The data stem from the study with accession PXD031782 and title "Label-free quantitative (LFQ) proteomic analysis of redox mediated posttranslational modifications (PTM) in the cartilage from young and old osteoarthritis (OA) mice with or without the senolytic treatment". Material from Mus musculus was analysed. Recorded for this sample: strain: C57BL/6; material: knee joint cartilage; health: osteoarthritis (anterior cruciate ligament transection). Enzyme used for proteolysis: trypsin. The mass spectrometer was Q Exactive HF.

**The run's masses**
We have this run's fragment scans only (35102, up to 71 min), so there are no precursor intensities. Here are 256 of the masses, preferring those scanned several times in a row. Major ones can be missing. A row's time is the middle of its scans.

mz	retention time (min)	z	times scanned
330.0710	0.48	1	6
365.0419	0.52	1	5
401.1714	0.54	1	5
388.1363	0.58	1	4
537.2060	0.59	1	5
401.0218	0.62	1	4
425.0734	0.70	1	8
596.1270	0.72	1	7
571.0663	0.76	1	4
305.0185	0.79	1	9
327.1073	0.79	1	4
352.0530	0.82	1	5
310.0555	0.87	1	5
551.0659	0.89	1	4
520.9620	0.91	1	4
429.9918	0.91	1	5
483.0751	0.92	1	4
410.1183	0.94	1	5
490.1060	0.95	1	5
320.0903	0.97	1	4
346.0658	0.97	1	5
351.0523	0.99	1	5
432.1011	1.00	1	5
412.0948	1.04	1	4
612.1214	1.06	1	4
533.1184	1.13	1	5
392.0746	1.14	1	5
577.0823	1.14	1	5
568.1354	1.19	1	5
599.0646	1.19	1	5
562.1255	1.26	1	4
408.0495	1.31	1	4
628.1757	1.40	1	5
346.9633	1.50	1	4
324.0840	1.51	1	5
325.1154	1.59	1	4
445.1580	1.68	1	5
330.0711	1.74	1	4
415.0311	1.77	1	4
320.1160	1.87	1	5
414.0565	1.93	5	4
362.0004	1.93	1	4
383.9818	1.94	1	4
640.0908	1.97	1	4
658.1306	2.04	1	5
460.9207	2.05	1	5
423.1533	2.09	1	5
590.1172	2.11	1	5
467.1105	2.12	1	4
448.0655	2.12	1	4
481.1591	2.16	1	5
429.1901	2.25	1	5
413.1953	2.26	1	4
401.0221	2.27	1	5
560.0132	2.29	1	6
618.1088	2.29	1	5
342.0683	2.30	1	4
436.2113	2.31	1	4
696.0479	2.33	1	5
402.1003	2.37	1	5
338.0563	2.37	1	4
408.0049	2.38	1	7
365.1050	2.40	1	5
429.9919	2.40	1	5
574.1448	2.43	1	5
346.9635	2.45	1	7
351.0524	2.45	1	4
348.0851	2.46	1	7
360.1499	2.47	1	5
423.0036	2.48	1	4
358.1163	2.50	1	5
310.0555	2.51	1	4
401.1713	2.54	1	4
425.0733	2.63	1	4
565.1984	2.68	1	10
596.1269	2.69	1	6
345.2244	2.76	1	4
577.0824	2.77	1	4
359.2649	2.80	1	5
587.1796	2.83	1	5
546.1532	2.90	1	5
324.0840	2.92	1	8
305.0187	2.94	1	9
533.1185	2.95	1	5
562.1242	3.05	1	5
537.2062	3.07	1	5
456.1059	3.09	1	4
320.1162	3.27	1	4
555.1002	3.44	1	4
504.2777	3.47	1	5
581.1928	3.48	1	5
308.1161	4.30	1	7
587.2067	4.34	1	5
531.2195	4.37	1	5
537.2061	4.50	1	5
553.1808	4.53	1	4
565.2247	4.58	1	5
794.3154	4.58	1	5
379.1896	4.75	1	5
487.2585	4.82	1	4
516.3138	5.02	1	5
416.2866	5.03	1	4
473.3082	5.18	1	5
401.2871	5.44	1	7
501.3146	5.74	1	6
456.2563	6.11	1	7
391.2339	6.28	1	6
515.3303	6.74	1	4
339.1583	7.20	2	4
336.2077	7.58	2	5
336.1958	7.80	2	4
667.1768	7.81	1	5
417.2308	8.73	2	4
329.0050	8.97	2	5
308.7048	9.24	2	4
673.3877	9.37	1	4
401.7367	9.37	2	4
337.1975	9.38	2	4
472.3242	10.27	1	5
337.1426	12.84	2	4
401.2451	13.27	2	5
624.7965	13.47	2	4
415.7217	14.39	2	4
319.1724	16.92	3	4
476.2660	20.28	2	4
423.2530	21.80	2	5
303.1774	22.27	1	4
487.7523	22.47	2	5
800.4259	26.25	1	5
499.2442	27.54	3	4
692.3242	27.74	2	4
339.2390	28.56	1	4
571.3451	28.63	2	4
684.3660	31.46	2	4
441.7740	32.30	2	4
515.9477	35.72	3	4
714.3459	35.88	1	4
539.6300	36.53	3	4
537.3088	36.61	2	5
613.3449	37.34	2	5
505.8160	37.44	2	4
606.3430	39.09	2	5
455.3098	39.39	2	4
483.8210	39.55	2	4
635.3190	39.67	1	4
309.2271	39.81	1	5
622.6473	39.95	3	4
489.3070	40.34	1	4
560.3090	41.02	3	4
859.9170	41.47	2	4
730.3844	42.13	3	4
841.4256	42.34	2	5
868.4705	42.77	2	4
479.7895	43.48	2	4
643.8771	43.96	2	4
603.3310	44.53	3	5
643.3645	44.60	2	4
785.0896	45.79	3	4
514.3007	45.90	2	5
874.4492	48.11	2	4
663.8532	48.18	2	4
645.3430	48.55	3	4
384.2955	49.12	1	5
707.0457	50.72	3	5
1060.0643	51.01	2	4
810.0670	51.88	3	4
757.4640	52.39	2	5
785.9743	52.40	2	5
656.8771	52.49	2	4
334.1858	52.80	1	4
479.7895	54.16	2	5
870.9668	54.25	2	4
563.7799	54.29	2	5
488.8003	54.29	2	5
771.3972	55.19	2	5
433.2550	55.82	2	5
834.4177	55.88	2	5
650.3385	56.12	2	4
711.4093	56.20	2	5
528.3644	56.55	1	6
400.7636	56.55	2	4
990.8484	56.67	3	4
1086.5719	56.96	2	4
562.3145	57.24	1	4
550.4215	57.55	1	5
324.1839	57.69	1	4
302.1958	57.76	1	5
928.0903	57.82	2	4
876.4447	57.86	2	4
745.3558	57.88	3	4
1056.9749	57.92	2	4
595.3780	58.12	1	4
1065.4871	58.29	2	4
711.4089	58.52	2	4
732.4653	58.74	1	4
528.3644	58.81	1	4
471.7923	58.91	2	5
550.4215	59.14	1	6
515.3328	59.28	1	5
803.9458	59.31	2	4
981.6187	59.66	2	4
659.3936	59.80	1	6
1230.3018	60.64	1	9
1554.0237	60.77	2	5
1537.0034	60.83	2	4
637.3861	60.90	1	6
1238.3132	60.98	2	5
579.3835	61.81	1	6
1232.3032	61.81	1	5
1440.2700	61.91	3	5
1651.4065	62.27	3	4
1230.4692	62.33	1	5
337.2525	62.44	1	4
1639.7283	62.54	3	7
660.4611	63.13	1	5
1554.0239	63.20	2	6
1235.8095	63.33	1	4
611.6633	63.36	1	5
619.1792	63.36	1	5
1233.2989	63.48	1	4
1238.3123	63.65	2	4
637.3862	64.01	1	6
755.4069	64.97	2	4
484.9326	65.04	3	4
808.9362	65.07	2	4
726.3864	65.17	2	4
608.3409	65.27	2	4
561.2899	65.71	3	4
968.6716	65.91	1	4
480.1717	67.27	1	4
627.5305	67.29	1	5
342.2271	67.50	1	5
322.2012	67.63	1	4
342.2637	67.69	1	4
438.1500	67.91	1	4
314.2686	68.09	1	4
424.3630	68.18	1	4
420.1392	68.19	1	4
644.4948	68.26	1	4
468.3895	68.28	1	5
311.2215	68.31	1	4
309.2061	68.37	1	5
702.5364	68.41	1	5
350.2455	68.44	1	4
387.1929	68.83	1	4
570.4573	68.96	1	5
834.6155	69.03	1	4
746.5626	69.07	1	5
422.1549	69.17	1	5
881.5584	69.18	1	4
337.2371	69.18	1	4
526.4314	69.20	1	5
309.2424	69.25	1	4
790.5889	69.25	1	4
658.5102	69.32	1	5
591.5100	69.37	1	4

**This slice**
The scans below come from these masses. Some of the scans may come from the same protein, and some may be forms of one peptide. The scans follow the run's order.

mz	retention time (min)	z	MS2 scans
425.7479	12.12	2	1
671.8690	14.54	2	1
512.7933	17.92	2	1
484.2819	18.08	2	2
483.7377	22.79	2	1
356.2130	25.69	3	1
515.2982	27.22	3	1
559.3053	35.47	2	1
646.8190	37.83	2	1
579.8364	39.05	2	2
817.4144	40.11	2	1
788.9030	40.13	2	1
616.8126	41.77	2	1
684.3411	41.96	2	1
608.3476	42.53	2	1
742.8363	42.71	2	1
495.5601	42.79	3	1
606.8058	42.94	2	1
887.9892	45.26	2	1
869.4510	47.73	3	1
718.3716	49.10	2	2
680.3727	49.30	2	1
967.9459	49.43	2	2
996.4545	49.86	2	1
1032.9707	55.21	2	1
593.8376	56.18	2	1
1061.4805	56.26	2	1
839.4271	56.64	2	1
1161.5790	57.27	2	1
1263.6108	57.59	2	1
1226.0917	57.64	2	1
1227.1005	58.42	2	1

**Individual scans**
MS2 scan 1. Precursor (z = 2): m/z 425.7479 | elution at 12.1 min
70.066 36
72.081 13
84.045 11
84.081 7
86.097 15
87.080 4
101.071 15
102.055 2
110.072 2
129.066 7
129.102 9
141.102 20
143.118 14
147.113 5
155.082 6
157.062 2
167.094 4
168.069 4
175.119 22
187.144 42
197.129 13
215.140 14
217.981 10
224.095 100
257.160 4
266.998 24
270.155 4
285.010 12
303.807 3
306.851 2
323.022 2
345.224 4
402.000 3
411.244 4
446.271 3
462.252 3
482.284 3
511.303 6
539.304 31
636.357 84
Putative peptide: TLPGAHVR
Reliability: confident, 98%
Protein: Collagen alpha-6(VI) chain (Col6a6, Q8C6K9)
Peaks accounted for: imm. P = 70.066, imm. V = 72.081, imm. L/I = 86.097, internal GA-CO = 101.071, imm. H = 110.072, internal GA = 129.066, internal PG = 155.082, y1 = 175.119, a2 = 187.144, b2-H2O = 197.129, b2 = 215.140, y2-NH3 = 257.160, y5++ = 270.155, y3 = 411.244, y4 = 482.284, y5 = 539.304, y6 = 636.357

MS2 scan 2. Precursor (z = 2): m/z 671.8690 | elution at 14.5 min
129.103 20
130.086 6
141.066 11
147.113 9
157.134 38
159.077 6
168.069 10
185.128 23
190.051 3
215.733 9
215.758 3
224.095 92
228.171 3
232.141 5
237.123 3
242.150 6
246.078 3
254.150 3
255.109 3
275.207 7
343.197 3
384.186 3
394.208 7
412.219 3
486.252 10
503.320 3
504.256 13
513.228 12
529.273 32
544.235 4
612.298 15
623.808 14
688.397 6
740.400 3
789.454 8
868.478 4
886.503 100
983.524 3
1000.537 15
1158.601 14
Putative peptide: ALGTNPTNAEVKK
Reliability: confident, 99%
Protein: Myosin light chain 1/3, skeletal muscle isoform (Myl1, P05977)
Peaks accounted for: y1-H2O = 129.103, y1-NH3 = 130.086, internal GT-H2O = 141.066, y1 = 147.113, a2 = 157.134, internal GT = 159.077, b2 = 185.128, internal VK = 228.171, b3 = 242.150, y2 = 275.207, b4 = 343.197, internal PTNA = 384.186, y4 = 503.320, internal PTNAE = 513.228, internal PTNAEV = 612.298, y6 = 688.397, y7 = 789.454, y8-H2O = 868.478, y8 = 886.503, y9-NH3 = 983.524, y9 = 1000.537, y11 = 1158.601

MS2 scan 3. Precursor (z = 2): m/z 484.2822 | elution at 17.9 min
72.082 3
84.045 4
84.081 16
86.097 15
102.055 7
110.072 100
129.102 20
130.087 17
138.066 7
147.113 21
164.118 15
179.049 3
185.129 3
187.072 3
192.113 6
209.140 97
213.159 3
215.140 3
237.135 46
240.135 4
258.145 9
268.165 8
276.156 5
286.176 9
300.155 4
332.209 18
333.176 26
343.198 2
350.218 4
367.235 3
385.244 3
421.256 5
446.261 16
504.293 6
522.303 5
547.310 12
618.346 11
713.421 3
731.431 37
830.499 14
Putative peptide: HVLATLGEK
Reliability: confident, 99%
Protein: Myosin light chain 1/3, skeletal muscle isoform (Myl1, P05977) (or a close relative)
Peaks accounted for: imm. V = 72.082, imm. E-H2O = 84.045, imm. K-NH3 = 84.081, imm. L/I = 86.097, imm. E = 102.055, imm. H = 110.072, y1-H2O = 129.102, y1-NH3 = 130.087, y1 = 147.113, internal LA = 185.129, internal GE = 187.072, a2 = 209.140, internal VL = 213.159, internal TL = 215.140, b2 = 237.135, y2-H2O = 258.145, internal LAT-H2O = 268.165, y2 = 276.156, internal LAT = 286.176, internal LGE = 300.155, b3-H2O = 332.209, y3 = 333.176, internal ATLG = 343.198, b3 = 350.218, internal VLAT = 385.244, b4 = 421.256, y4 = 446.261, b5-H2O = 504.293, b5 = 522.303, y5 = 547.310, y6 = 618.346, y7-H2O = 713.421, y7 = 731.431, y8 = 830.499

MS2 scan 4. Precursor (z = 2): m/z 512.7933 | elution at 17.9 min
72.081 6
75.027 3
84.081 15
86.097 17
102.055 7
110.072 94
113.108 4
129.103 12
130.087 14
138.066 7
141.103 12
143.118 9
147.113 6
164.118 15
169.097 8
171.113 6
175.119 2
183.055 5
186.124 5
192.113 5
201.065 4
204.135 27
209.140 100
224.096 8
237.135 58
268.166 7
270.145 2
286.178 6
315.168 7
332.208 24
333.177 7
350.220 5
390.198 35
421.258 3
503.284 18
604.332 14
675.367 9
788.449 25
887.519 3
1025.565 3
Against scan 3, the neutral mass is about 57.02 Da heavier. Shared peaks include scan 3's b2, b3, b4 and y1. Shifted by that mass: that scan's y2 to 333.177, y3 to 390.198, y4 to 503.284, y5 to 604.332, y6 to 675.367.
Putative peptide: HVLATLGE(+57.02)K
Reliability: likely, 75%
Also possible: anything else, unlikely, 25%
Protein: Myosin light chain 1/3, skeletal muscle isoform (Myl1, P05977) (or a close relative), if the peptide is right
Peaks accounted for: imm. V = 72.081, imm. K-NH3 = 84.081, imm. L/I = 86.097, imm. H = 110.072, y1-H2O = 129.103, y1-NH3 = 130.087, internal LG-CO = 143.118, y1 = 147.113, internal LG = 171.113, a2 = 209.140, b2 = 237.135, internal LAT-H2O = 268.166, internal LAT = 286.178, y2-H2O = 315.168, b3-H2O = 332.208, y2 = 333.177, b3 = 350.220, y3 = 390.198, b4 = 421.258, y4 = 503.284, y5 = 604.332, y6 = 675.367, y7 = 788.449, y8 = 887.519

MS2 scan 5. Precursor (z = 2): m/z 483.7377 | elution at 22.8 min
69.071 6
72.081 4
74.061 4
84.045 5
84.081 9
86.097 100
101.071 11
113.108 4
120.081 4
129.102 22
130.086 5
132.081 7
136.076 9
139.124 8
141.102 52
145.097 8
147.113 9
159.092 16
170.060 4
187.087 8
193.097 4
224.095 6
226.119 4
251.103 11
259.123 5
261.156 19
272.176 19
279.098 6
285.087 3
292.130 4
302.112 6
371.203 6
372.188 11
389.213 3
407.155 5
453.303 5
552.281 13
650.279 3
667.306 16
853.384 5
Putative peptide: IWDYQNK
Reliability: confident, 99%
Protein: Coatomer subunit beta' (Copb2, O55029)
Peaks accounted for: imm. Q-NH3 = 84.045, imm. K-NH3 = 84.081, imm. L/I = 86.097, imm. Q = 101.071, y1-H2O = 129.102, y1-NH3 = 130.086, imm. Y = 136.076, y1 = 147.113, imm. W = 159.092, internal DY-CO = 251.103, y2 = 261.156, a2 = 272.176, internal DY = 279.098, internal YQ = 292.130, internal WD = 302.112, y3-H2O = 371.203, y3-NH3 = 372.188, y3 = 389.213, internal DYQ = 407.155, y4 = 552.281, y5-NH3 = 650.279, y5 = 667.306, y6 = 853.384

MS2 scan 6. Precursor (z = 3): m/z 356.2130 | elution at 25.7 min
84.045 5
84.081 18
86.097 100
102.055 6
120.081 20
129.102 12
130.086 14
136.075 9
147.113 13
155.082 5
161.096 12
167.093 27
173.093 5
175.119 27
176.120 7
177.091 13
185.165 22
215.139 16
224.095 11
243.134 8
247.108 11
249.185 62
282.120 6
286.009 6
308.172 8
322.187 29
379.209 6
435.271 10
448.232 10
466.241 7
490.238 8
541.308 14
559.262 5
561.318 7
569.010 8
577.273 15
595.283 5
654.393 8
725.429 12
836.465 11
Putative peptide: VLEALH(+57.02)SIK
Reliability: likely, 70%
Also possible: anything else, unlikely, 30%
Protein: Carbonic anhydrase 2 (Ca2, P00920), if the peptide is right
Peaks accounted for: imm. E-H2O = 84.045, imm. K-NH3 = 84.081, imm. L/I = 86.097, imm. E = 102.055, y1-H2O = 129.102, y1-NH3 = 130.086, y1 = 147.113, a2 = 185.165, internal ALH(+57.02) = 379.209, internal ALH(+57.02)S = 466.241, y4 = 541.308, y5 = 654.393, y6 = 725.429, y7-H2O = 836.465

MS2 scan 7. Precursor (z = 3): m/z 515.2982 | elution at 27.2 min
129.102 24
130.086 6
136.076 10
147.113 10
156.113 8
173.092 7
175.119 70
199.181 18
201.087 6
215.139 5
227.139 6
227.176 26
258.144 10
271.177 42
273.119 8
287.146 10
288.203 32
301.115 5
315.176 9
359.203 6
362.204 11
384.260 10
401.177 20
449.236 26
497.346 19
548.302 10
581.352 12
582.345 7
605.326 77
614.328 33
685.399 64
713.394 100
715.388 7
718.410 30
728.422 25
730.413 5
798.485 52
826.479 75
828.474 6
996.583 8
Putative peptide: TTRPTGVLLGVSSQK
Reliability: confident, 99%
Protein: Laminin subunit alpha-2 (Lama2, Q60675)
Peaks accounted for: y1-H2O = 129.102, y1-NH3 = 130.086, y1 = 147.113, y3-NH3++ = 173.092, internal LL-CO = 199.181, internal LL = 227.176, y2-NH3 = 258.144, b3 = 359.203, y3 = 362.204, y4 = 449.236, y5 = 548.302, y6 = 605.326, b6 = 614.328, a7 = 685.399, b7 = 713.394, y7 = 718.410, a8 = 798.485, b8 = 826.479, b10 = 996.583

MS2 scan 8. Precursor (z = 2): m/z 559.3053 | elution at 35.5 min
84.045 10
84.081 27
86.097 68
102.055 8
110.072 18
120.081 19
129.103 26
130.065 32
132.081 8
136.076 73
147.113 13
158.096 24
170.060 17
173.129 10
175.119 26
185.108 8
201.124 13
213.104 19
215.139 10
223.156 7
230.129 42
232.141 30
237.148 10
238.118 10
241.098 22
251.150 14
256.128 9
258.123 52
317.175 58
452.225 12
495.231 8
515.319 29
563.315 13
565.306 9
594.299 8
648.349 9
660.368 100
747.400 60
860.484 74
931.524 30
Putative peptide: WALSPSSTLR
Reliability: confident, 99%
Protein: Protein-arginine deiminase type-2 (Padi2, Q08642)
Peaks accounted for: imm. L/I = 86.097, internal LS-CO = 173.129, y1 = 175.119, internal LS = 201.124, internal TL = 215.139, a2 = 230.129, b2 = 258.123, y5 = 563.315, y6 = 660.368, y7 = 747.400, y8 = 860.484, y9 = 931.524

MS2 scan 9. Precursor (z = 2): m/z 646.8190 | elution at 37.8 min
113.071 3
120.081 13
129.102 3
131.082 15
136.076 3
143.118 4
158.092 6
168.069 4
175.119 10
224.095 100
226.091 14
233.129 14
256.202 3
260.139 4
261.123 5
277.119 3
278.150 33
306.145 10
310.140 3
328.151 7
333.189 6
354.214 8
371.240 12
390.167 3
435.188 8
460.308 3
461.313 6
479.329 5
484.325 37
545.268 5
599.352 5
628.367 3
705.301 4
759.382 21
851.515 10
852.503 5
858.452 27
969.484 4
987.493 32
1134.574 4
Putative peptide: (+57.02)-TFEVC(+57.02)DLPVR
Reliability: likely, 70%
Also possible: anything else, unlikely, 30%
Protein: Coatomer subunit beta' (Copb2, O55029), if the peptide is right
Peaks accounted for: imm. F = 120.081, a1 = 131.082, y1-NH3 = 158.092, y1 = 175.119, internal FE = 277.119, a2 = 278.150, b2 = 306.145, y3-NH3 = 354.214, y3 = 371.240, b3 = 435.188, y4 = 484.325, y5 = 599.352, y6 = 759.382, y7 = 858.452, y8-H2O = 969.484, y8 = 987.493

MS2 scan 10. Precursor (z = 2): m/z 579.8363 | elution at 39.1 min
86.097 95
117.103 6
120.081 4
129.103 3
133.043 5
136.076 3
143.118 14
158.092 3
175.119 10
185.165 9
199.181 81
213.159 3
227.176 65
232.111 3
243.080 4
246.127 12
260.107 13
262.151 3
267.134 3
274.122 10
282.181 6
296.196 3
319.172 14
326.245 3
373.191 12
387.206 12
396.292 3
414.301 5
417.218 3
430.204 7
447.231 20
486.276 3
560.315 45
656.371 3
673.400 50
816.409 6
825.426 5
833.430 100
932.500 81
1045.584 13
Putative peptide: ILVC(+57.02)LLQGSR
Reliability: confident, 99%
Protein: Annexin A8 (Anxa8, O35640)
Peaks accounted for: imm. L/I = 86.097, imm. C(cam) = 133.043, y1-NH3 = 158.092, y1 = 175.119, internal LV-CO = 185.165, a2 = 199.181, internal LV = 213.159, b2 = 227.176, internal VC(+57.02)-CO = 232.111, internal C(+57.02)L-CO = 246.127, internal VC(+57.02) = 260.107, y2 = 262.151, internal C(+57.02)L = 274.122, y3 = 319.172, b3 = 326.245, internal LVC(+57.02) = 373.191, internal C(+57.02)LL = 387.206, y7++ = 417.218, y4-NH3 = 430.204, y4 = 447.231, b4 = 486.276, y5 = 560.315, y6-NH3 = 656.371, y6 = 673.400, y7-NH3 = 816.409, y7 = 833.430, y8 = 932.500, y9 = 1045.584

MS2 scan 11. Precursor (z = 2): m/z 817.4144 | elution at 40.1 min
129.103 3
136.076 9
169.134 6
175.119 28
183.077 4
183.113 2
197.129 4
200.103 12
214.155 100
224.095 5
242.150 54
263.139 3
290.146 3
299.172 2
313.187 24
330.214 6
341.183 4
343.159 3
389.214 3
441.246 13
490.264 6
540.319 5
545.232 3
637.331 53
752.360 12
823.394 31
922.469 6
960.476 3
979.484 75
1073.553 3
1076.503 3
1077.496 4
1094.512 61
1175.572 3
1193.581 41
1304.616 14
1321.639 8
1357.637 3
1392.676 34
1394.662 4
Putative peptide: (+57.02)-ALAQVDGVADFTVDR
Reliability: likely, 70%
Also possible: anything else, unlikely, 30%
Protein: Oxygen-dependent coproporphyrinogen-III oxidase, mitochondrial (Cpox, P36552), if the peptide is right
Peaks accounted for: y1 = 175.119, internal AQ = 200.103, a2 = 214.155, b2 = 242.150, y2 = 290.146, internal AQV = 299.172, b3 = 313.187, internal QVD = 343.159, y3 = 389.214, b4 = 441.246, y4 = 490.264, b5 = 540.319, y5 = 637.331, y6 = 752.360, y7 = 823.394, y8 = 922.469, y9 = 979.484, y10-H2O = 1076.503, y10 = 1094.512, y11-H2O = 1175.572, y11 = 1193.581, y12-NH3 = 1304.616, y12 = 1321.639, y13 = 1392.676

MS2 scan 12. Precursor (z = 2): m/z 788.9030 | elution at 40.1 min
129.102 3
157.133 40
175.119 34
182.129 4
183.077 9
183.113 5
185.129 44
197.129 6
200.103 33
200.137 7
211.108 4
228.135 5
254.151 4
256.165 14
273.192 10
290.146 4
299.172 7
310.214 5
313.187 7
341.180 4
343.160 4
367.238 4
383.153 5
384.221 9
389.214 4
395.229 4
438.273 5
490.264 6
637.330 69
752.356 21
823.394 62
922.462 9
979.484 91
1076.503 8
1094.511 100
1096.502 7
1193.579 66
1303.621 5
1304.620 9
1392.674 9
Putative peptide: ALAQVDGVADFTVDR
Reliability: confident, 99%
Protein: Oxygen-dependent coproporphyrinogen-III oxidase, mitochondrial (Cpox, P36552)
Peaks accounted for: a2 = 157.133, y1 = 175.119, b2 = 185.129, internal AQ = 200.103, internal QV-CO = 200.137, internal QV = 228.135, b3 = 256.165, y2 = 290.146, internal AQV = 299.172, internal LAQ = 313.187, internal QVD = 343.160, b4 = 384.221, y3 = 389.214, y4 = 490.264, y5 = 637.330, y6 = 752.356, y7 = 823.394, y8 = 922.462, y9 = 979.484, y10-H2O = 1076.503, y10 = 1094.511, y11 = 1193.579, y12-H2O = 1303.621, y12-NH3 = 1304.620, y13 = 1392.674

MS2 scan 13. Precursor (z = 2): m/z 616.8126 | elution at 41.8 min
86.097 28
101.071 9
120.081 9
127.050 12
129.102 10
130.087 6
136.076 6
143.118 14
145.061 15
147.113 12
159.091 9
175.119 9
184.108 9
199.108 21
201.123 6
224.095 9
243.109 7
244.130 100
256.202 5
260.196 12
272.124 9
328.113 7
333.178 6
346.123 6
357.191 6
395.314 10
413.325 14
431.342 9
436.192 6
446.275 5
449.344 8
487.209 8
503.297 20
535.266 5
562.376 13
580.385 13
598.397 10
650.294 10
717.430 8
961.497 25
Putative peptide: (+57.02)-DVDETIGWIK
Reliability: likely, 65%
Also possible: anything else, unlikely, 35%
Protein: Spectrin alpha chain, non-erythrocytic 1 (Sptan1, P16546), if the peptide is right
Peaks accounted for: imm. L/I = 86.097, y1-H2O = 129.102, y1-NH3 = 130.087, a1 = 145.061, y1 = 147.113, imm. W = 159.091, a2 = 244.130, y2 = 260.196, b2 = 272.124, internal DET-H2O = 328.113, internal DET = 346.123, internal IGW = 357.191, y3 = 446.275, y4 = 503.297, y6 = 717.430, y8 = 961.497

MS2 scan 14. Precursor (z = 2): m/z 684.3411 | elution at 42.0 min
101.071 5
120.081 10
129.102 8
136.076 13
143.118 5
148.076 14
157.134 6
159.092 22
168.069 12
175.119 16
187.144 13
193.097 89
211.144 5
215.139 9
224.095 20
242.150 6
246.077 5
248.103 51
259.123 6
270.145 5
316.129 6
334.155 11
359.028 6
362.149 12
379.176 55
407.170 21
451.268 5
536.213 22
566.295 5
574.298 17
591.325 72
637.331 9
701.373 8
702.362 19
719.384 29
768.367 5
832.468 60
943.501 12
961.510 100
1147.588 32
Putative peptide: (+57.02)-YWEIQPATFR
Reliability: likely, 80%
Also possible: anything else, unlikely, 20%
Protein: Asporin (Aspn, Q99MQ4), if the peptide is right
Peaks accounted for: imm. Q = 101.071, imm. F = 120.081, imm. Y = 136.076, imm. W = 159.092, y1 = 175.119, a1 = 193.097, internal IQ = 242.150, internal PAT = 270.145, internal WE = 316.129, a2 = 379.176, b2 = 407.170, b3 = 536.213, y9++ = 574.298, y5 = 591.325, y6-H2O = 701.373, y6-NH3 = 702.362, y6 = 719.384, y7 = 832.468, y8-H2O = 943.501, y8 = 961.510, y9 = 1147.588

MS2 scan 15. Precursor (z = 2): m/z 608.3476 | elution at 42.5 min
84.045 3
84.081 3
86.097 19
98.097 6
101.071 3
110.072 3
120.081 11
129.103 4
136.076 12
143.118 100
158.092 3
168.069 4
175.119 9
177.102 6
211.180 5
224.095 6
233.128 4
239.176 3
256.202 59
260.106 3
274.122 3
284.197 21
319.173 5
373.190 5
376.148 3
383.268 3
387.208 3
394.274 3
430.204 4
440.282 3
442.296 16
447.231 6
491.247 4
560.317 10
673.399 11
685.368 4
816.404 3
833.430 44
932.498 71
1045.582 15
Compared with scan 10, this peptide measures about 57.02 Da heavier. Shared peaks include scan 10's y1, y3, y4, y5, y6, y7, y8 and y9. Moved by the same mass: scan 10's b2 to 284.197, b3 to 383.268.
Putative peptide: (+57.02)-ILVC(+57.02)LLQGSR
Reliability: probable, 85%
Also possible: anything else, unlikely, 15%
Protein: Annexin A8 (Anxa8, O35640)
Peaks accounted for: imm. Q-NH3 = 84.045, imm. L/I = 86.097, imm. Q = 101.071, a1 = 143.118, y1-NH3 = 158.092, y1 = 175.119, a2 = 256.202, internal VC(+57.02) = 260.106, internal C(+57.02)L = 274.122, b2 = 284.197, y3 = 319.173, internal LVC(+57.02) = 373.190, b3 = 383.268, internal C(+57.02)LL = 387.208, y4-NH3 = 430.204, y4 = 447.231, y5 = 560.317, y6 = 673.399, y7-NH3 = 816.404, y7 = 833.430, y8 = 932.498, y9 = 1045.582

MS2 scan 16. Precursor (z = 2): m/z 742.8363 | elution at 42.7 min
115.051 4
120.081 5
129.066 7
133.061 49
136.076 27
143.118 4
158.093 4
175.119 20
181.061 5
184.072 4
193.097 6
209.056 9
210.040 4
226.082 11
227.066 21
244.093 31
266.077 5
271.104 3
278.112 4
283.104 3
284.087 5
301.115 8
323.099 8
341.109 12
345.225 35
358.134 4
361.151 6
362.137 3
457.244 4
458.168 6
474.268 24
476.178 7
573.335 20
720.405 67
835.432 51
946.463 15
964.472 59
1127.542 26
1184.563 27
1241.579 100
Putative peptide: DQGGYEDFVEGLR
Reliability: confident, 99%
Protein: Myosin light chain 1/3, skeletal muscle isoform (Myl1, P05977)
Peaks accounted for: internal GG = 115.051, imm. F = 120.081, imm. Y = 136.076, y1-NH3 = 158.093, y1 = 175.119, b2-H2O = 226.082, b2-NH3 = 227.066, b2 = 244.093, internal GGY = 278.112, b3-H2O = 283.104, b3-NH3 = 284.087, b3 = 301.115, b4-NH3 = 341.109, y3 = 345.225, b4 = 358.134, y4-NH3 = 457.244, y4 = 474.268, y5 = 573.335, y6 = 720.405, y7 = 835.432, y8-H2O = 946.463, y8 = 964.472, y9 = 1127.542, y10 = 1184.563, y11 = 1241.579

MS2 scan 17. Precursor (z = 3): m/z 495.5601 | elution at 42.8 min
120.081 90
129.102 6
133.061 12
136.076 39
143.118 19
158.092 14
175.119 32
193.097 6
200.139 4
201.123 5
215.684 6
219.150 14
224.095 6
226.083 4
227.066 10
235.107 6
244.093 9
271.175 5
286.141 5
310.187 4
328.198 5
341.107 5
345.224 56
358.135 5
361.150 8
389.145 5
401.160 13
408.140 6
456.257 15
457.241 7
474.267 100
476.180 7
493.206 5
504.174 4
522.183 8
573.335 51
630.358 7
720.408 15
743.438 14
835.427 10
Same neutral mass as scan 16, at another charge and at about the same time. The peaks in common include scan 16's b2, b4, y1, y3, y4, y5, y6 and y7.
Putative peptide: DQGGYEDFVEGLR
Reliability: confident, 99%
Protein: Myosin light chain 1/3, skeletal muscle isoform (Myl1, P05977)
Peaks accounted for: imm. F = 120.081, imm. Y = 136.076, y1-NH3 = 158.092, y1 = 175.119, b2-H2O = 226.083, b2-NH3 = 227.066, b2 = 244.093, y2-NH3 = 271.175, internal VEG = 286.141, y3-NH3 = 328.198, b4-NH3 = 341.107, y3 = 345.224, b4 = 358.135, internal YED = 408.140, y4-H2O = 456.257, y4-NH3 = 457.241, y4 = 474.267, b5-NH3 = 504.174, y5 = 573.335, y6 = 720.408, y7 = 835.427

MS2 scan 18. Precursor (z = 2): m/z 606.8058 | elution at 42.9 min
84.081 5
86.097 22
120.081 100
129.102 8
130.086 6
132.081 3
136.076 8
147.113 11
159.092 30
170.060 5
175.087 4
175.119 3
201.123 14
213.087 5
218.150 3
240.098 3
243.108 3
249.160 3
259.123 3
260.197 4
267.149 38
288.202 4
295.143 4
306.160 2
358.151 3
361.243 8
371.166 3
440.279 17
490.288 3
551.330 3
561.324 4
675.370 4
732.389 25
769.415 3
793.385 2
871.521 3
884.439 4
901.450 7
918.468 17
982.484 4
Putative peptide: FFWGNAETLK
Reliability: confident, 99%
Protein: Nardilysin (Nrdc, Q8BHG1)
Peaks accounted for: imm. K-NH3 = 84.081, imm. L/I = 86.097, imm. F = 120.081, y1-H2O = 129.102, y1-NH3 = 130.086, y1 = 147.113, imm. W = 159.092, internal GNA = 243.108, y2 = 260.197, a2 = 267.149, b2 = 295.143, internal WGN = 358.151, y3 = 361.243, y4 = 490.288, y5 = 561.324, y6 = 675.370, y7 = 732.389, y8 = 918.468

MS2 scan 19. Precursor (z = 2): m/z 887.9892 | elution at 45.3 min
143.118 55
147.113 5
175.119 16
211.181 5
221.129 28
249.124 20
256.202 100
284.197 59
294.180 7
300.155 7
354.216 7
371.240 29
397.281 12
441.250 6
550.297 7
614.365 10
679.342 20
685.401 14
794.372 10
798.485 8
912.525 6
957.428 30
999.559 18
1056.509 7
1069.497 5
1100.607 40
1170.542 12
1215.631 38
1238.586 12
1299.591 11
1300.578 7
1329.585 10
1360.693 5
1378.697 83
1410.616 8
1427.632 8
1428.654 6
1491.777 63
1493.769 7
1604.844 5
Putative peptide: (+57.02)-LLIYDTSNLASGVPVR
Reliability: possible, 60%
Also possible: anything else, possible, 40%
Protein: Ig kappa chain V-VI region NQ2-6.1 (P04945), if the peptide is right
Peaks accounted for: a1 = 143.118, y1 = 175.119, a2 = 256.202, b2 = 284.197, y3-NH3 = 354.216, y3 = 371.240, b3 = 397.281, y6 = 614.365, y7 = 685.401, y8 = 798.485, y9 = 912.525, y10 = 999.559, y11 = 1100.607, y12 = 1215.631, y13-H2O = 1360.693, y13 = 1378.697, y14 = 1491.777

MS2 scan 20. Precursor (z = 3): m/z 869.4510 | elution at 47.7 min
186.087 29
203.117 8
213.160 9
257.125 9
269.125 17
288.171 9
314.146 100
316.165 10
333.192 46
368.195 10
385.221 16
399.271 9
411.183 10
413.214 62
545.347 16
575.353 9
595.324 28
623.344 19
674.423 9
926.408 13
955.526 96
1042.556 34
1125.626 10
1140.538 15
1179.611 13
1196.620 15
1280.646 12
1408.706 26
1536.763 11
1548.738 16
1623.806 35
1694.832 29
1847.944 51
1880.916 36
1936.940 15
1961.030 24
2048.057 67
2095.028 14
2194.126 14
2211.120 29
Putative peptide: (+57.02)-AGQVVTIWASGAGATHSPPTDLVWK
Reliability: likely, 65%
Also possible: anything else, unlikely, 35%
Protein: Prelamin-A/C (Lmna, P48678), if the peptide is right
Peaks accounted for: b2 = 186.087, internal LV = 213.160, internal GAGA = 257.125, b3 = 314.146, y2-NH3 = 316.165, y2 = 333.192, a4 = 385.221, b4 = 413.214, y4 = 545.347, b6-H2O = 595.324, y8 = 955.526, y9 = 1042.556, y10 = 1179.611, y11 = 1280.646, y13 = 1408.706, y15 = 1536.763, y16 = 1623.806, y17 = 1694.832, y18 = 1880.916, y20 = 2095.028, y21 = 2194.126

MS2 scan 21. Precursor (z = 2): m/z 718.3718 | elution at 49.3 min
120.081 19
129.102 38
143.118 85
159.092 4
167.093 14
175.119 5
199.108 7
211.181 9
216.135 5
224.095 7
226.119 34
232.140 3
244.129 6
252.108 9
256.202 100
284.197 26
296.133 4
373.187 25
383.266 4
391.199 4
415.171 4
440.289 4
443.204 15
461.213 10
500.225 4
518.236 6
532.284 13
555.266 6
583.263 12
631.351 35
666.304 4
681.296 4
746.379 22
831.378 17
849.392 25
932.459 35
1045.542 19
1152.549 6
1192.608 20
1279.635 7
Putative peptide: (+57.02)-VSFLWDVGSGVGR
Reliability: probable, 85%
Also possible: anything else, unlikely, 15%
Protein: Laminin subunit alpha-2 (Lama2, Q60675)
Peaks accounted for: imm. F = 120.081, a1 = 129.102, imm. W = 159.092, y1 = 175.119, a2 = 216.135, b2-H2O = 226.119, y2 = 232.140, b2 = 244.129, b3-H2O = 373.187, b3 = 391.199, y6 = 532.284, y7 = 631.351, y8 = 746.379, y9 = 932.459, y10 = 1045.542, y11 = 1192.608, y12 = 1279.635

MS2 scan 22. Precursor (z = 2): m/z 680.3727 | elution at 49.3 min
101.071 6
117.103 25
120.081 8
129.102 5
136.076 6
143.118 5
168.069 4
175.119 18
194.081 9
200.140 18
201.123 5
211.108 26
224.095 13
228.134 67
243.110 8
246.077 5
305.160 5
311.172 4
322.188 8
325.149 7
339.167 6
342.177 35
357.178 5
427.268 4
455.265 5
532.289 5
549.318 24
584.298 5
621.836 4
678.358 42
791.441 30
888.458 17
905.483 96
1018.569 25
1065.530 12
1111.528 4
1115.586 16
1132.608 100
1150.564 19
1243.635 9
Putative peptide: VQNINIENLFR
Reliability: confident, 99%
Protein: Protein S100-A8 (S100a8, P27005)
Peaks accounted for: imm. Q = 101.071, imm. F = 120.081, y1 = 175.119, a2 = 200.140, b2-NH3 = 211.108, b2 = 228.134, internal QN = 243.110, y2-NH3 = 305.160, y2 = 322.188, b3-NH3 = 325.149, internal NIE-H2O = 339.167, b3 = 342.177, internal NIE = 357.178, a4 = 427.268, b4 = 455.265, y4-NH3 = 532.289, y4 = 549.318, y10-H2O++ = 621.836, y5 = 678.358, y6 = 791.441, y7-NH3 = 888.458, y7 = 905.483, y8 = 1018.569, y9-NH3 = 1115.586, y9 = 1132.608, y10-NH3 = 1243.635

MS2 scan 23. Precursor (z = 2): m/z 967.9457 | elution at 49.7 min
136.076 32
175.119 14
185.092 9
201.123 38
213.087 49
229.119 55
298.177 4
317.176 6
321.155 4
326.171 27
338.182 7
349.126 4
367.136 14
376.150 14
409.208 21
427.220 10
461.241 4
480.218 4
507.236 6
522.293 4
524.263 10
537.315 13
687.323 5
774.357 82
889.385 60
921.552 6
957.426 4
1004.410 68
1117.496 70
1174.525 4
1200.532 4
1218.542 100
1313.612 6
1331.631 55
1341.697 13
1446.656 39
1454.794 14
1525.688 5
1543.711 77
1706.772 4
Putative peptide: VEYPDLTIDDSYWYR
Reliability: confident, 99%
Protein: Laminin subunit alpha-2 (Lama2, Q60675)
Peaks accounted for: imm. Y = 136.076, y1 = 175.119, internal PD-CO = 185.092, a2 = 201.123, internal PD = 213.087, b2 = 229.119, y2-NH3 = 321.155, internal PDL = 326.171, y2 = 338.182, internal YPD = 376.150, internal PDLT = 427.220, y3-NH3 = 507.236, y3 = 524.263, y4 = 687.323, y5 = 774.357, y6 = 889.385, y7 = 1004.410, y8 = 1117.496, y9-H2O = 1200.532, y9 = 1218.542, y10-H2O = 1313.612, y10 = 1331.631, y11 = 1446.656, y12-H2O = 1525.688, y12 = 1543.711, y13 = 1706.772

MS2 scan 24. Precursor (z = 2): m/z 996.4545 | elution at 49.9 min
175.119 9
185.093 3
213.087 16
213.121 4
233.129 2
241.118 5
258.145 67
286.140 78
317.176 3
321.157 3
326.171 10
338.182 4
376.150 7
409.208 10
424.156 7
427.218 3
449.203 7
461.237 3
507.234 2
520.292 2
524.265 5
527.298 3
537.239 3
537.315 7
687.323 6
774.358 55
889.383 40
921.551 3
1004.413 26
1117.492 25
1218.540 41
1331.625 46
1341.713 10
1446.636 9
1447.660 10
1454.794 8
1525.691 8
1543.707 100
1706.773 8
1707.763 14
Compared with scan 23, the neutral mass is about 57.02 Da heavier. The peaks in common include that scan's y4, y6, y7, y8, y10, y11, y12 and y13. Moved by the same mass: scan 23's b2 to 286.140.
Putative peptide: (+57.02)-VEYPDLTIDDSYWYR
Reliability: likely, 70%
Also possible: anything else, unlikely, 30%
Protein: Laminin subunit alpha-2 (Lama2, Q60675), if the peptide is right
Peaks accounted for: y1 = 175.119, internal PD-CO = 185.093, internal PD = 213.087, a2 = 258.145, b2 = 286.140, y2-NH3 = 321.157, internal PDL = 326.171, y2 = 338.182, internal YPD = 376.150, internal PDLT = 427.218, b3 = 449.203, y3-NH3 = 507.234, y3 = 524.265, y4 = 687.323, b6 = 774.358, y6 = 889.383, y7 = 1004.413, y8 = 1117.492, b10 = 1218.540, y10 = 1331.625, y11 = 1446.636, y12-H2O = 1525.691, y12 = 1543.707, y13 = 1706.773, y13 isotope = 1707.763

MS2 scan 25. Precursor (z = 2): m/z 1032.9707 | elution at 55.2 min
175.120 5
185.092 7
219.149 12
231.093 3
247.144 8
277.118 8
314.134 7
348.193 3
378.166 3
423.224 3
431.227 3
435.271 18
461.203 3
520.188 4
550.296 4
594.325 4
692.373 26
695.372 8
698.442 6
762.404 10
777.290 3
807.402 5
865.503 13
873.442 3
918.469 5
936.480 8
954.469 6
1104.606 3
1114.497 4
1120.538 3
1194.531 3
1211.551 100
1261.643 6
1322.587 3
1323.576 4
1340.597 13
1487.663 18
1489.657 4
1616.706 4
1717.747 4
Putative peptide: FVTTEFEPC(+57.02)FDAADFIR
Reliability: confident, 99%
Protein: Glycine amidinotransferase, mitochondrial (Gatm, Q9D964)
Peaks accounted for: y1 = 175.120, a2 = 219.149, b2 = 247.144, internal EF = 277.118, b3 = 348.193, internal TEF = 378.166, b4-H2O = 431.227, y3 = 435.271, internal PC(+57.02)FD = 520.188, y4 = 550.296, y6 = 692.373, y7 = 807.402, y8 = 954.469, y9 = 1114.497, y10-NH3 = 1194.531, y10 = 1211.551, y11-H2O = 1322.587, y11-NH3 = 1323.576, y11 = 1340.597, y12 = 1487.663, y13 = 1616.706, y14 = 1717.747

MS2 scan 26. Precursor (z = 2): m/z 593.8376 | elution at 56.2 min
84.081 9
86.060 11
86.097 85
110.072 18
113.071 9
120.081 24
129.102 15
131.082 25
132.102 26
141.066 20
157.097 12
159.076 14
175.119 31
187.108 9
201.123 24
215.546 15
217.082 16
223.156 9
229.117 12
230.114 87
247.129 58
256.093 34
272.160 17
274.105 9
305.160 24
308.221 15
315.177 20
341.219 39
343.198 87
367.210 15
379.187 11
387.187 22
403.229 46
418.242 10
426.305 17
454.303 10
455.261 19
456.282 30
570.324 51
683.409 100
Putative peptide: (+57.02)-TALLNLVGTDL
Reliability: probable, 90%
Protein: Annexin A8 (Anxa8, O35640)
Peaks accounted for: imm. L/I = 86.097, internal VG-CO = 129.102, a1 = 131.082, y1 = 132.102, internal VG = 157.097, b1 = 159.076, internal TD = 217.082, y2-H2O = 229.117, b2 = 230.114, y2 = 247.129, internal GTD-H2O = 256.093, internal GTD = 274.105, internal LLN = 341.219, b3 = 343.198, y4-H2O = 387.187, internal LLNL = 454.303, b4 = 456.282, b5 = 570.324, b6 = 683.409

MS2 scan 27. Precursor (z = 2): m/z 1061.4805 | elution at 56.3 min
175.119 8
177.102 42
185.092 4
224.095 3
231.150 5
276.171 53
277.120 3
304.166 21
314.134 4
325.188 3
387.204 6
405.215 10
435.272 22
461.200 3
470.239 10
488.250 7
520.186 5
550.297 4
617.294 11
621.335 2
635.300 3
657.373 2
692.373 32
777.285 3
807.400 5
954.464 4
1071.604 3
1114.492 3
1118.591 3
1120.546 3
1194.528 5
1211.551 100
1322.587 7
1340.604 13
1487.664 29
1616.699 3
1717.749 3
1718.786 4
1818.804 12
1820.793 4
Compared with scan 25, the neutral mass is about 57.02 Da heavier. Shared peaks include scan 25's y7, y8, y9, y10, y11, y12, y13 and y14. Shifted by that mass: scan 25's b2 to 304.166, b3 to 405.215.
Putative peptide: (+57.02)-FVTTEFEPC(+57.02)FDAADFIR
Reliability: likely, 70%
Also possible: anything else, unlikely, 30%
Protein: Glycine amidinotransferase, mitochondrial (Gatm, Q9D964), if the peptide is right
Peaks accounted for: y1 = 175.119, a1 = 177.102, a2 = 276.171, internal EF = 277.120, b2 = 304.166, b3-H2O = 387.204, b3 = 405.215, y3 = 435.272, b4-H2O = 488.250, internal PC(+57.02)FD = 520.186, y4 = 550.297, b5-H2O = 617.294, y5 = 621.335, b5 = 635.300, y6 = 692.373, y7 = 807.400, y8 = 954.464, y9 = 1114.492, y10-NH3 = 1194.528, y10 = 1211.551, y11-H2O = 1322.587, y11 = 1340.604, y12 = 1487.664, y13 = 1616.699, y14 = 1717.749, y15 = 1818.804

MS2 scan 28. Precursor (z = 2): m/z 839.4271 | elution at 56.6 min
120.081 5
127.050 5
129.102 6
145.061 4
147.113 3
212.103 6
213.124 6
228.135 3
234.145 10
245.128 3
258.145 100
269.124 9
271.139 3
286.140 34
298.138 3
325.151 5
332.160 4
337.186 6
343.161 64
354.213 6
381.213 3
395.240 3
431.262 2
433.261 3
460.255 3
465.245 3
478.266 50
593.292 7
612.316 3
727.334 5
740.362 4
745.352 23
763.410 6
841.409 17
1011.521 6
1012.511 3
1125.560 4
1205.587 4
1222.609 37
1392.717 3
Putative peptide: (+57.02)-DIGLPNGLTFDPFSK
Reliability: likely, 65%
Also possible: anything else, unlikely, 35%
Protein: Nidogen-2 (Nid2, O88322), if the peptide is right
Peaks accounted for: imm. F = 120.081, y1-H2O = 129.102, a1 = 145.061, y1 = 147.113, internal PN = 212.103, y2 = 234.145, internal PF = 245.128, a2 = 258.145, internal PNG = 269.124, b2 = 286.140, b3-H2O = 325.151, internal PFS = 332.160, b3 = 343.161, y3 = 381.213, y4-H2O = 460.255, y4 = 478.266, y5 = 593.292, y6 = 740.362, y7 = 841.409, y9 = 1011.521, y10 = 1125.560, y11-NH3 = 1205.587, y11 = 1222.609, y13 = 1392.717

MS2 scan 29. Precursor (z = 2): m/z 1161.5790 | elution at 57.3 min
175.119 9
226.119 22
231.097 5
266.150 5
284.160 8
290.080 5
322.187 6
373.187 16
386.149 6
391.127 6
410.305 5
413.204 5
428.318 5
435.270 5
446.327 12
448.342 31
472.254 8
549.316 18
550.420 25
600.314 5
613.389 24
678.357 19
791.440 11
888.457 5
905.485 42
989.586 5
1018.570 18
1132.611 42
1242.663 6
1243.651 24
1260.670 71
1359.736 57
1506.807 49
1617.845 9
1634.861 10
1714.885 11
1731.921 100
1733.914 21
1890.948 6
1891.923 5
Compared with scan 22, the neutral mass is about 962.41 Da heavier. The peaks in common include scan 22's y1, y2, y4, y5, y6, y7, y8 and y9.
Putative peptide: VTTEC(+57.02)PQFVQNINIENLFR
Reliability: confident, 99%
Protein: Protein S100-A8 (S100a8, P27005)
Peaks accounted for: y1 = 175.119, internal PQ = 226.119, internal TE = 231.097, b3-H2O = 284.160, internal EC(+57.02) = 290.080, y2 = 322.187, internal PQF = 373.187, internal C(+57.02)PQ = 386.149, internal TEC(+57.02) = 391.127, b4-H2O = 413.204, y3 = 435.270, internal PQFV = 472.254, y4 = 549.316, internal PQFVQ = 600.314, y5 = 678.357, y6 = 791.440, y7-NH3 = 888.457, y7 = 905.485, y8 = 1018.570, y9 = 1132.611, y10-H2O = 1242.663, y10-NH3 = 1243.651, y10 = 1260.670, y11 = 1359.736, y12 = 1506.807, y13-NH3 = 1617.845, y13 = 1634.861, y14-NH3 = 1714.885, y14 = 1731.921

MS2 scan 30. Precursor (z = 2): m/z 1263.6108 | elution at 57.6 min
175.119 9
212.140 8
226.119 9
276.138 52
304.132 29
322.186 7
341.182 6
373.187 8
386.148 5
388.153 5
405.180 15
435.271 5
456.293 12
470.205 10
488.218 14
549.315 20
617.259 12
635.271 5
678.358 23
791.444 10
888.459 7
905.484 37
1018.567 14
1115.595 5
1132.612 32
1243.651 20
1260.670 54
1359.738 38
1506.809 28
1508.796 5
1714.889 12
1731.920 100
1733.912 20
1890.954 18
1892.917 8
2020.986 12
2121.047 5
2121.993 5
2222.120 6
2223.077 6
Against scan 29, the neutral mass is about 204.06 Da heavier. The peaks in common include scan 29's y6, y7, y8, y9, y10, y11, y12 and y14.
Putative peptide: (+57.02)-M(+15.99)VTTEC(+57.02)PQFVQNINIENLFR
Reliability: likely, 75%
Also possible: anything else, unlikely, 25%
Protein: Protein S100-A8 (S100a8, P27005), if the peptide is right
Peaks accounted for: y1 = 175.119, internal PQ = 226.119, a2 = 276.138, b2 = 304.132, y2 = 322.186, b3-CH4SO = 341.182, internal PQF = 373.187, internal C(+57.02)PQ = 386.148, b3 = 405.180, y3 = 435.271, b4-H2O = 488.218, y4 = 549.315, b5-H2O = 617.259, b5 = 635.271, y5 = 678.358, y6 = 791.444, y7-NH3 = 888.459, y7 = 905.484, y8 = 1018.567, y9-NH3 = 1115.595, y9 = 1132.612, y10-NH3 = 1243.651, y10 = 1260.670, y11 = 1359.738, y12 = 1506.809, y14-NH3 = 1714.889, y14 = 1731.920, y16 = 2020.986, y18 = 2223.077

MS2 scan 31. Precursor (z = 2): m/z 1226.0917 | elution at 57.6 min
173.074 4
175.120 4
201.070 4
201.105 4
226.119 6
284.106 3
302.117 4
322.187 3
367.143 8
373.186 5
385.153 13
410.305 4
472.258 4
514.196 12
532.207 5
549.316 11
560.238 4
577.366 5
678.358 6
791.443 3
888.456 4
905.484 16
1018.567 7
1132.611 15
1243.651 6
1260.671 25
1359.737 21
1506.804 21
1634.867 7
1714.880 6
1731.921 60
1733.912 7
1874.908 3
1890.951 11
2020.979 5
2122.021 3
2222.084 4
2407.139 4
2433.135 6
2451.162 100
Compared with scan 29, this peptide measures about 129.03 Da heavier. The peaks in common include that scan's y7, y8, y9, y10, y11, y12, y13 and y14.
Putative peptide: M(+15.99)VT(-18.01)TEC(+57.02)PQFVQNINIENLFR
Reliability: likely, 65%
Also possible: M(+15.99)VTT(-18.01)EC(+57.02)PQFVQNINIENLFR, unlikely, 20%; anything else, unlikely, 15%
The fragments leave the site open.
Protein: Protein S100-A8 (S100a8, P27005)
Peaks accounted for under the best match: y1 = 175.120, internal PQ = 226.119, y2 = 322.187, internal PQF = 373.186, internal PQFV = 472.258, y4 = 549.316, b5 = 560.238, y5 = 678.358, y6 = 791.443, y7-NH3 = 888.456, y7 = 905.484, y8 = 1018.567, y9 = 1132.611, y10-NH3 = 1243.651, y10 = 1260.671, y11 = 1359.737, y12 = 1506.804, y13 = 1634.867, y14-NH3 = 1714.880, y14 = 1731.921, y15-NH3 = 1874.908, y16 = 2020.979, y17 = 2122.021

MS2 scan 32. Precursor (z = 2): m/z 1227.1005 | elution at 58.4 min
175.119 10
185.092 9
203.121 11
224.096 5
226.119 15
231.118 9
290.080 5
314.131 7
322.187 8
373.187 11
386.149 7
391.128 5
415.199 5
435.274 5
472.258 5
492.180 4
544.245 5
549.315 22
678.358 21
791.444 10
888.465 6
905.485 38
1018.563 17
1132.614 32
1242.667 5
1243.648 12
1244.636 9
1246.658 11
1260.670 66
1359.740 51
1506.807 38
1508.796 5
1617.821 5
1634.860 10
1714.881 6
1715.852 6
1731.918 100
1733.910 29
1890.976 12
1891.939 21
Relative to scan 29, this peptide measures about 131.04 Da heavier. The peaks in common include scan 29's y7, y8, y9, y10, y11, y12, y13 and y14.
Putative peptide: MVTTEC(+57.02)PQFVQNINIENLFR
Reliability: confident, 99%
Protein: Protein S100-A8 (S100a8, P27005)
Peaks accounted for: y1 = 175.119, a2 = 203.121, internal PQ = 226.119, b2 = 231.118, internal EC(+57.02) = 290.080, y2 = 322.187, internal PQF = 373.187, internal C(+57.02)PQ = 386.149, internal TEC(+57.02) = 391.128, b4-H2O = 415.199, y3 = 435.274, internal PQFV = 472.258, internal TTEC(+57.02) = 492.180, b5-H2O = 544.245, y4 = 549.315, y5 = 678.358, y6 = 791.444, y7-NH3 = 888.465, y7 = 905.485, y8 = 1018.563, y9 = 1132.614, y10-H2O = 1242.667, y10-NH3 = 1243.648, y10 = 1260.670, y11 = 1359.740, y12 = 1506.807, y13 = 1634.860, y14-NH3 = 1714.881, y14 = 1731.918, y15 = 1891.939

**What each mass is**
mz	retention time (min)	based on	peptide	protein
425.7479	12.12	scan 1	TLPGAHVR	Col6a6
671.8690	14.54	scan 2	ALGTNPTNAEVKK	Myl1
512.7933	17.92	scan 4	HVLATLGE(+57.02)K (uncertain)	Myl1 (or a close relative), if the peptide is right
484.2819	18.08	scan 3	HVLATLGEK	Myl1 (or a close relative)
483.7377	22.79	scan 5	IWDYQNK	Copb2
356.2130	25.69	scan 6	VLEALH(+57.02)SIK (uncertain)	Ca2, if the peptide is right
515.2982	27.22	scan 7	TTRPTGVLLGVSSQK	Lama2
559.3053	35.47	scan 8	WALSPSSTLR	Padi2
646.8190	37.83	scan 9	(+57.02)-TFEVC(+57.02)DLPVR (uncertain)	Copb2, if the peptide is right
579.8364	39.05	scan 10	ILVC(+57.02)LLQGSR	Anxa8
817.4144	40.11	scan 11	(+57.02)-ALAQVDGVADFTVDR (uncertain)	Cpox, if the peptide is right
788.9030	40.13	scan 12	ALAQVDGVADFTVDR	Cpox
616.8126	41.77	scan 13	(+57.02)-DVDETIGWIK (uncertain)	Sptan1, if the peptide is right
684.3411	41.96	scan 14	(+57.02)-YWEIQPATFR (uncertain)	Aspn, if the peptide is right
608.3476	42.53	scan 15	(+57.02)-ILVC(+57.02)LLQGSR	Anxa8
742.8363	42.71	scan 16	DQGGYEDFVEGLR	Myl1
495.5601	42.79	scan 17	DQGGYEDFVEGLR	Myl1
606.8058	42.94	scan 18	FFWGNAETLK	Nrdc
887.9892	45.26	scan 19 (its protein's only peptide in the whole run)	(+57.02)-LLIYDTSNLASGVPVR (uncertain)	Ig kappa chain V-VI region NQ2-6.1 (P04945), if the peptide is right (rests on one peptide)
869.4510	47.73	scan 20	(+57.02)-AGQVVTIWASGAGATHSPPTDLVWK (uncertain)	Lmna, if the peptide is right
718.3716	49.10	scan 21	(+57.02)-VSFLWDVGSGVGR	Lama2
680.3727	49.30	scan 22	VQNINIENLFR	S100a8
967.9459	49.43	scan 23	VEYPDLTIDDSYWYR	Lama2
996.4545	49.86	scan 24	(+57.02)-VEYPDLTIDDSYWYR (uncertain)	Lama2, if the peptide is right
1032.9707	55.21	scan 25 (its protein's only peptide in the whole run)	FVTTEFEPC(+57.02)FDAADFIR	Gatm (rests on one peptide)
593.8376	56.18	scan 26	(+57.02)-TALLNLVGTDL	Anxa8
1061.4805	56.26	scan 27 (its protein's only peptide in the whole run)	(+57.02)-FVTTEFEPC(+57.02)FDAADFIR (uncertain)	Gatm, if the peptide is right (rests on one peptide)
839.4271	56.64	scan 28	(+57.02)-DIGLPNGLTFDPFSK (uncertain)	Nid2, if the peptide is right
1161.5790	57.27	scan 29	VTTEC(+57.02)PQFVQNINIENLFR	S100a8
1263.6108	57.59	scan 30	(+57.02)-M(+15.99)VTTEC(+57.02)PQFVQNINIENLFR (uncertain)	S100a8, if the peptide is right
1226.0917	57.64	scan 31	M(+15.99)VT(-18.01)TEC(+57.02)PQFVQNINIENLFR (site uncertain)	S100a8
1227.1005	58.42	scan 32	MVTTEC(+57.02)PQFVQNINIENLFR	S100a8

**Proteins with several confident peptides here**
- Scans 2, 3, 16 and 17: 3 peptides of Myosin light chain 1/3, skeletal muscle isoform (Myl1, P05977). These scans cover residues 75-87, 119-131 and 148-156 of its 188 residues. 1 of the peptides could also come from a close relative. Scan 4 may belong here too.
- Scans 7, 21 and 23: 3 peptides of Laminin subunit alpha-2 (Lama2, Q60675). These scans cover residues 2200-2227 and 2966-2980 of its 3118 residues. Scan 24 may belong here too.
- Scans 10, 15 and 26: 2 peptides of Annexin A8 (Anxa8, O35640). These scans cover residues 158-167 and 317-327 of its 327 residues.
- Scans 22, 29, 31 and 32: 3 peptides of Protein S100-A8 (S100a8, P27005). These scans cover residues 37-56 of its 89 residues. Scan 30 may belong here too.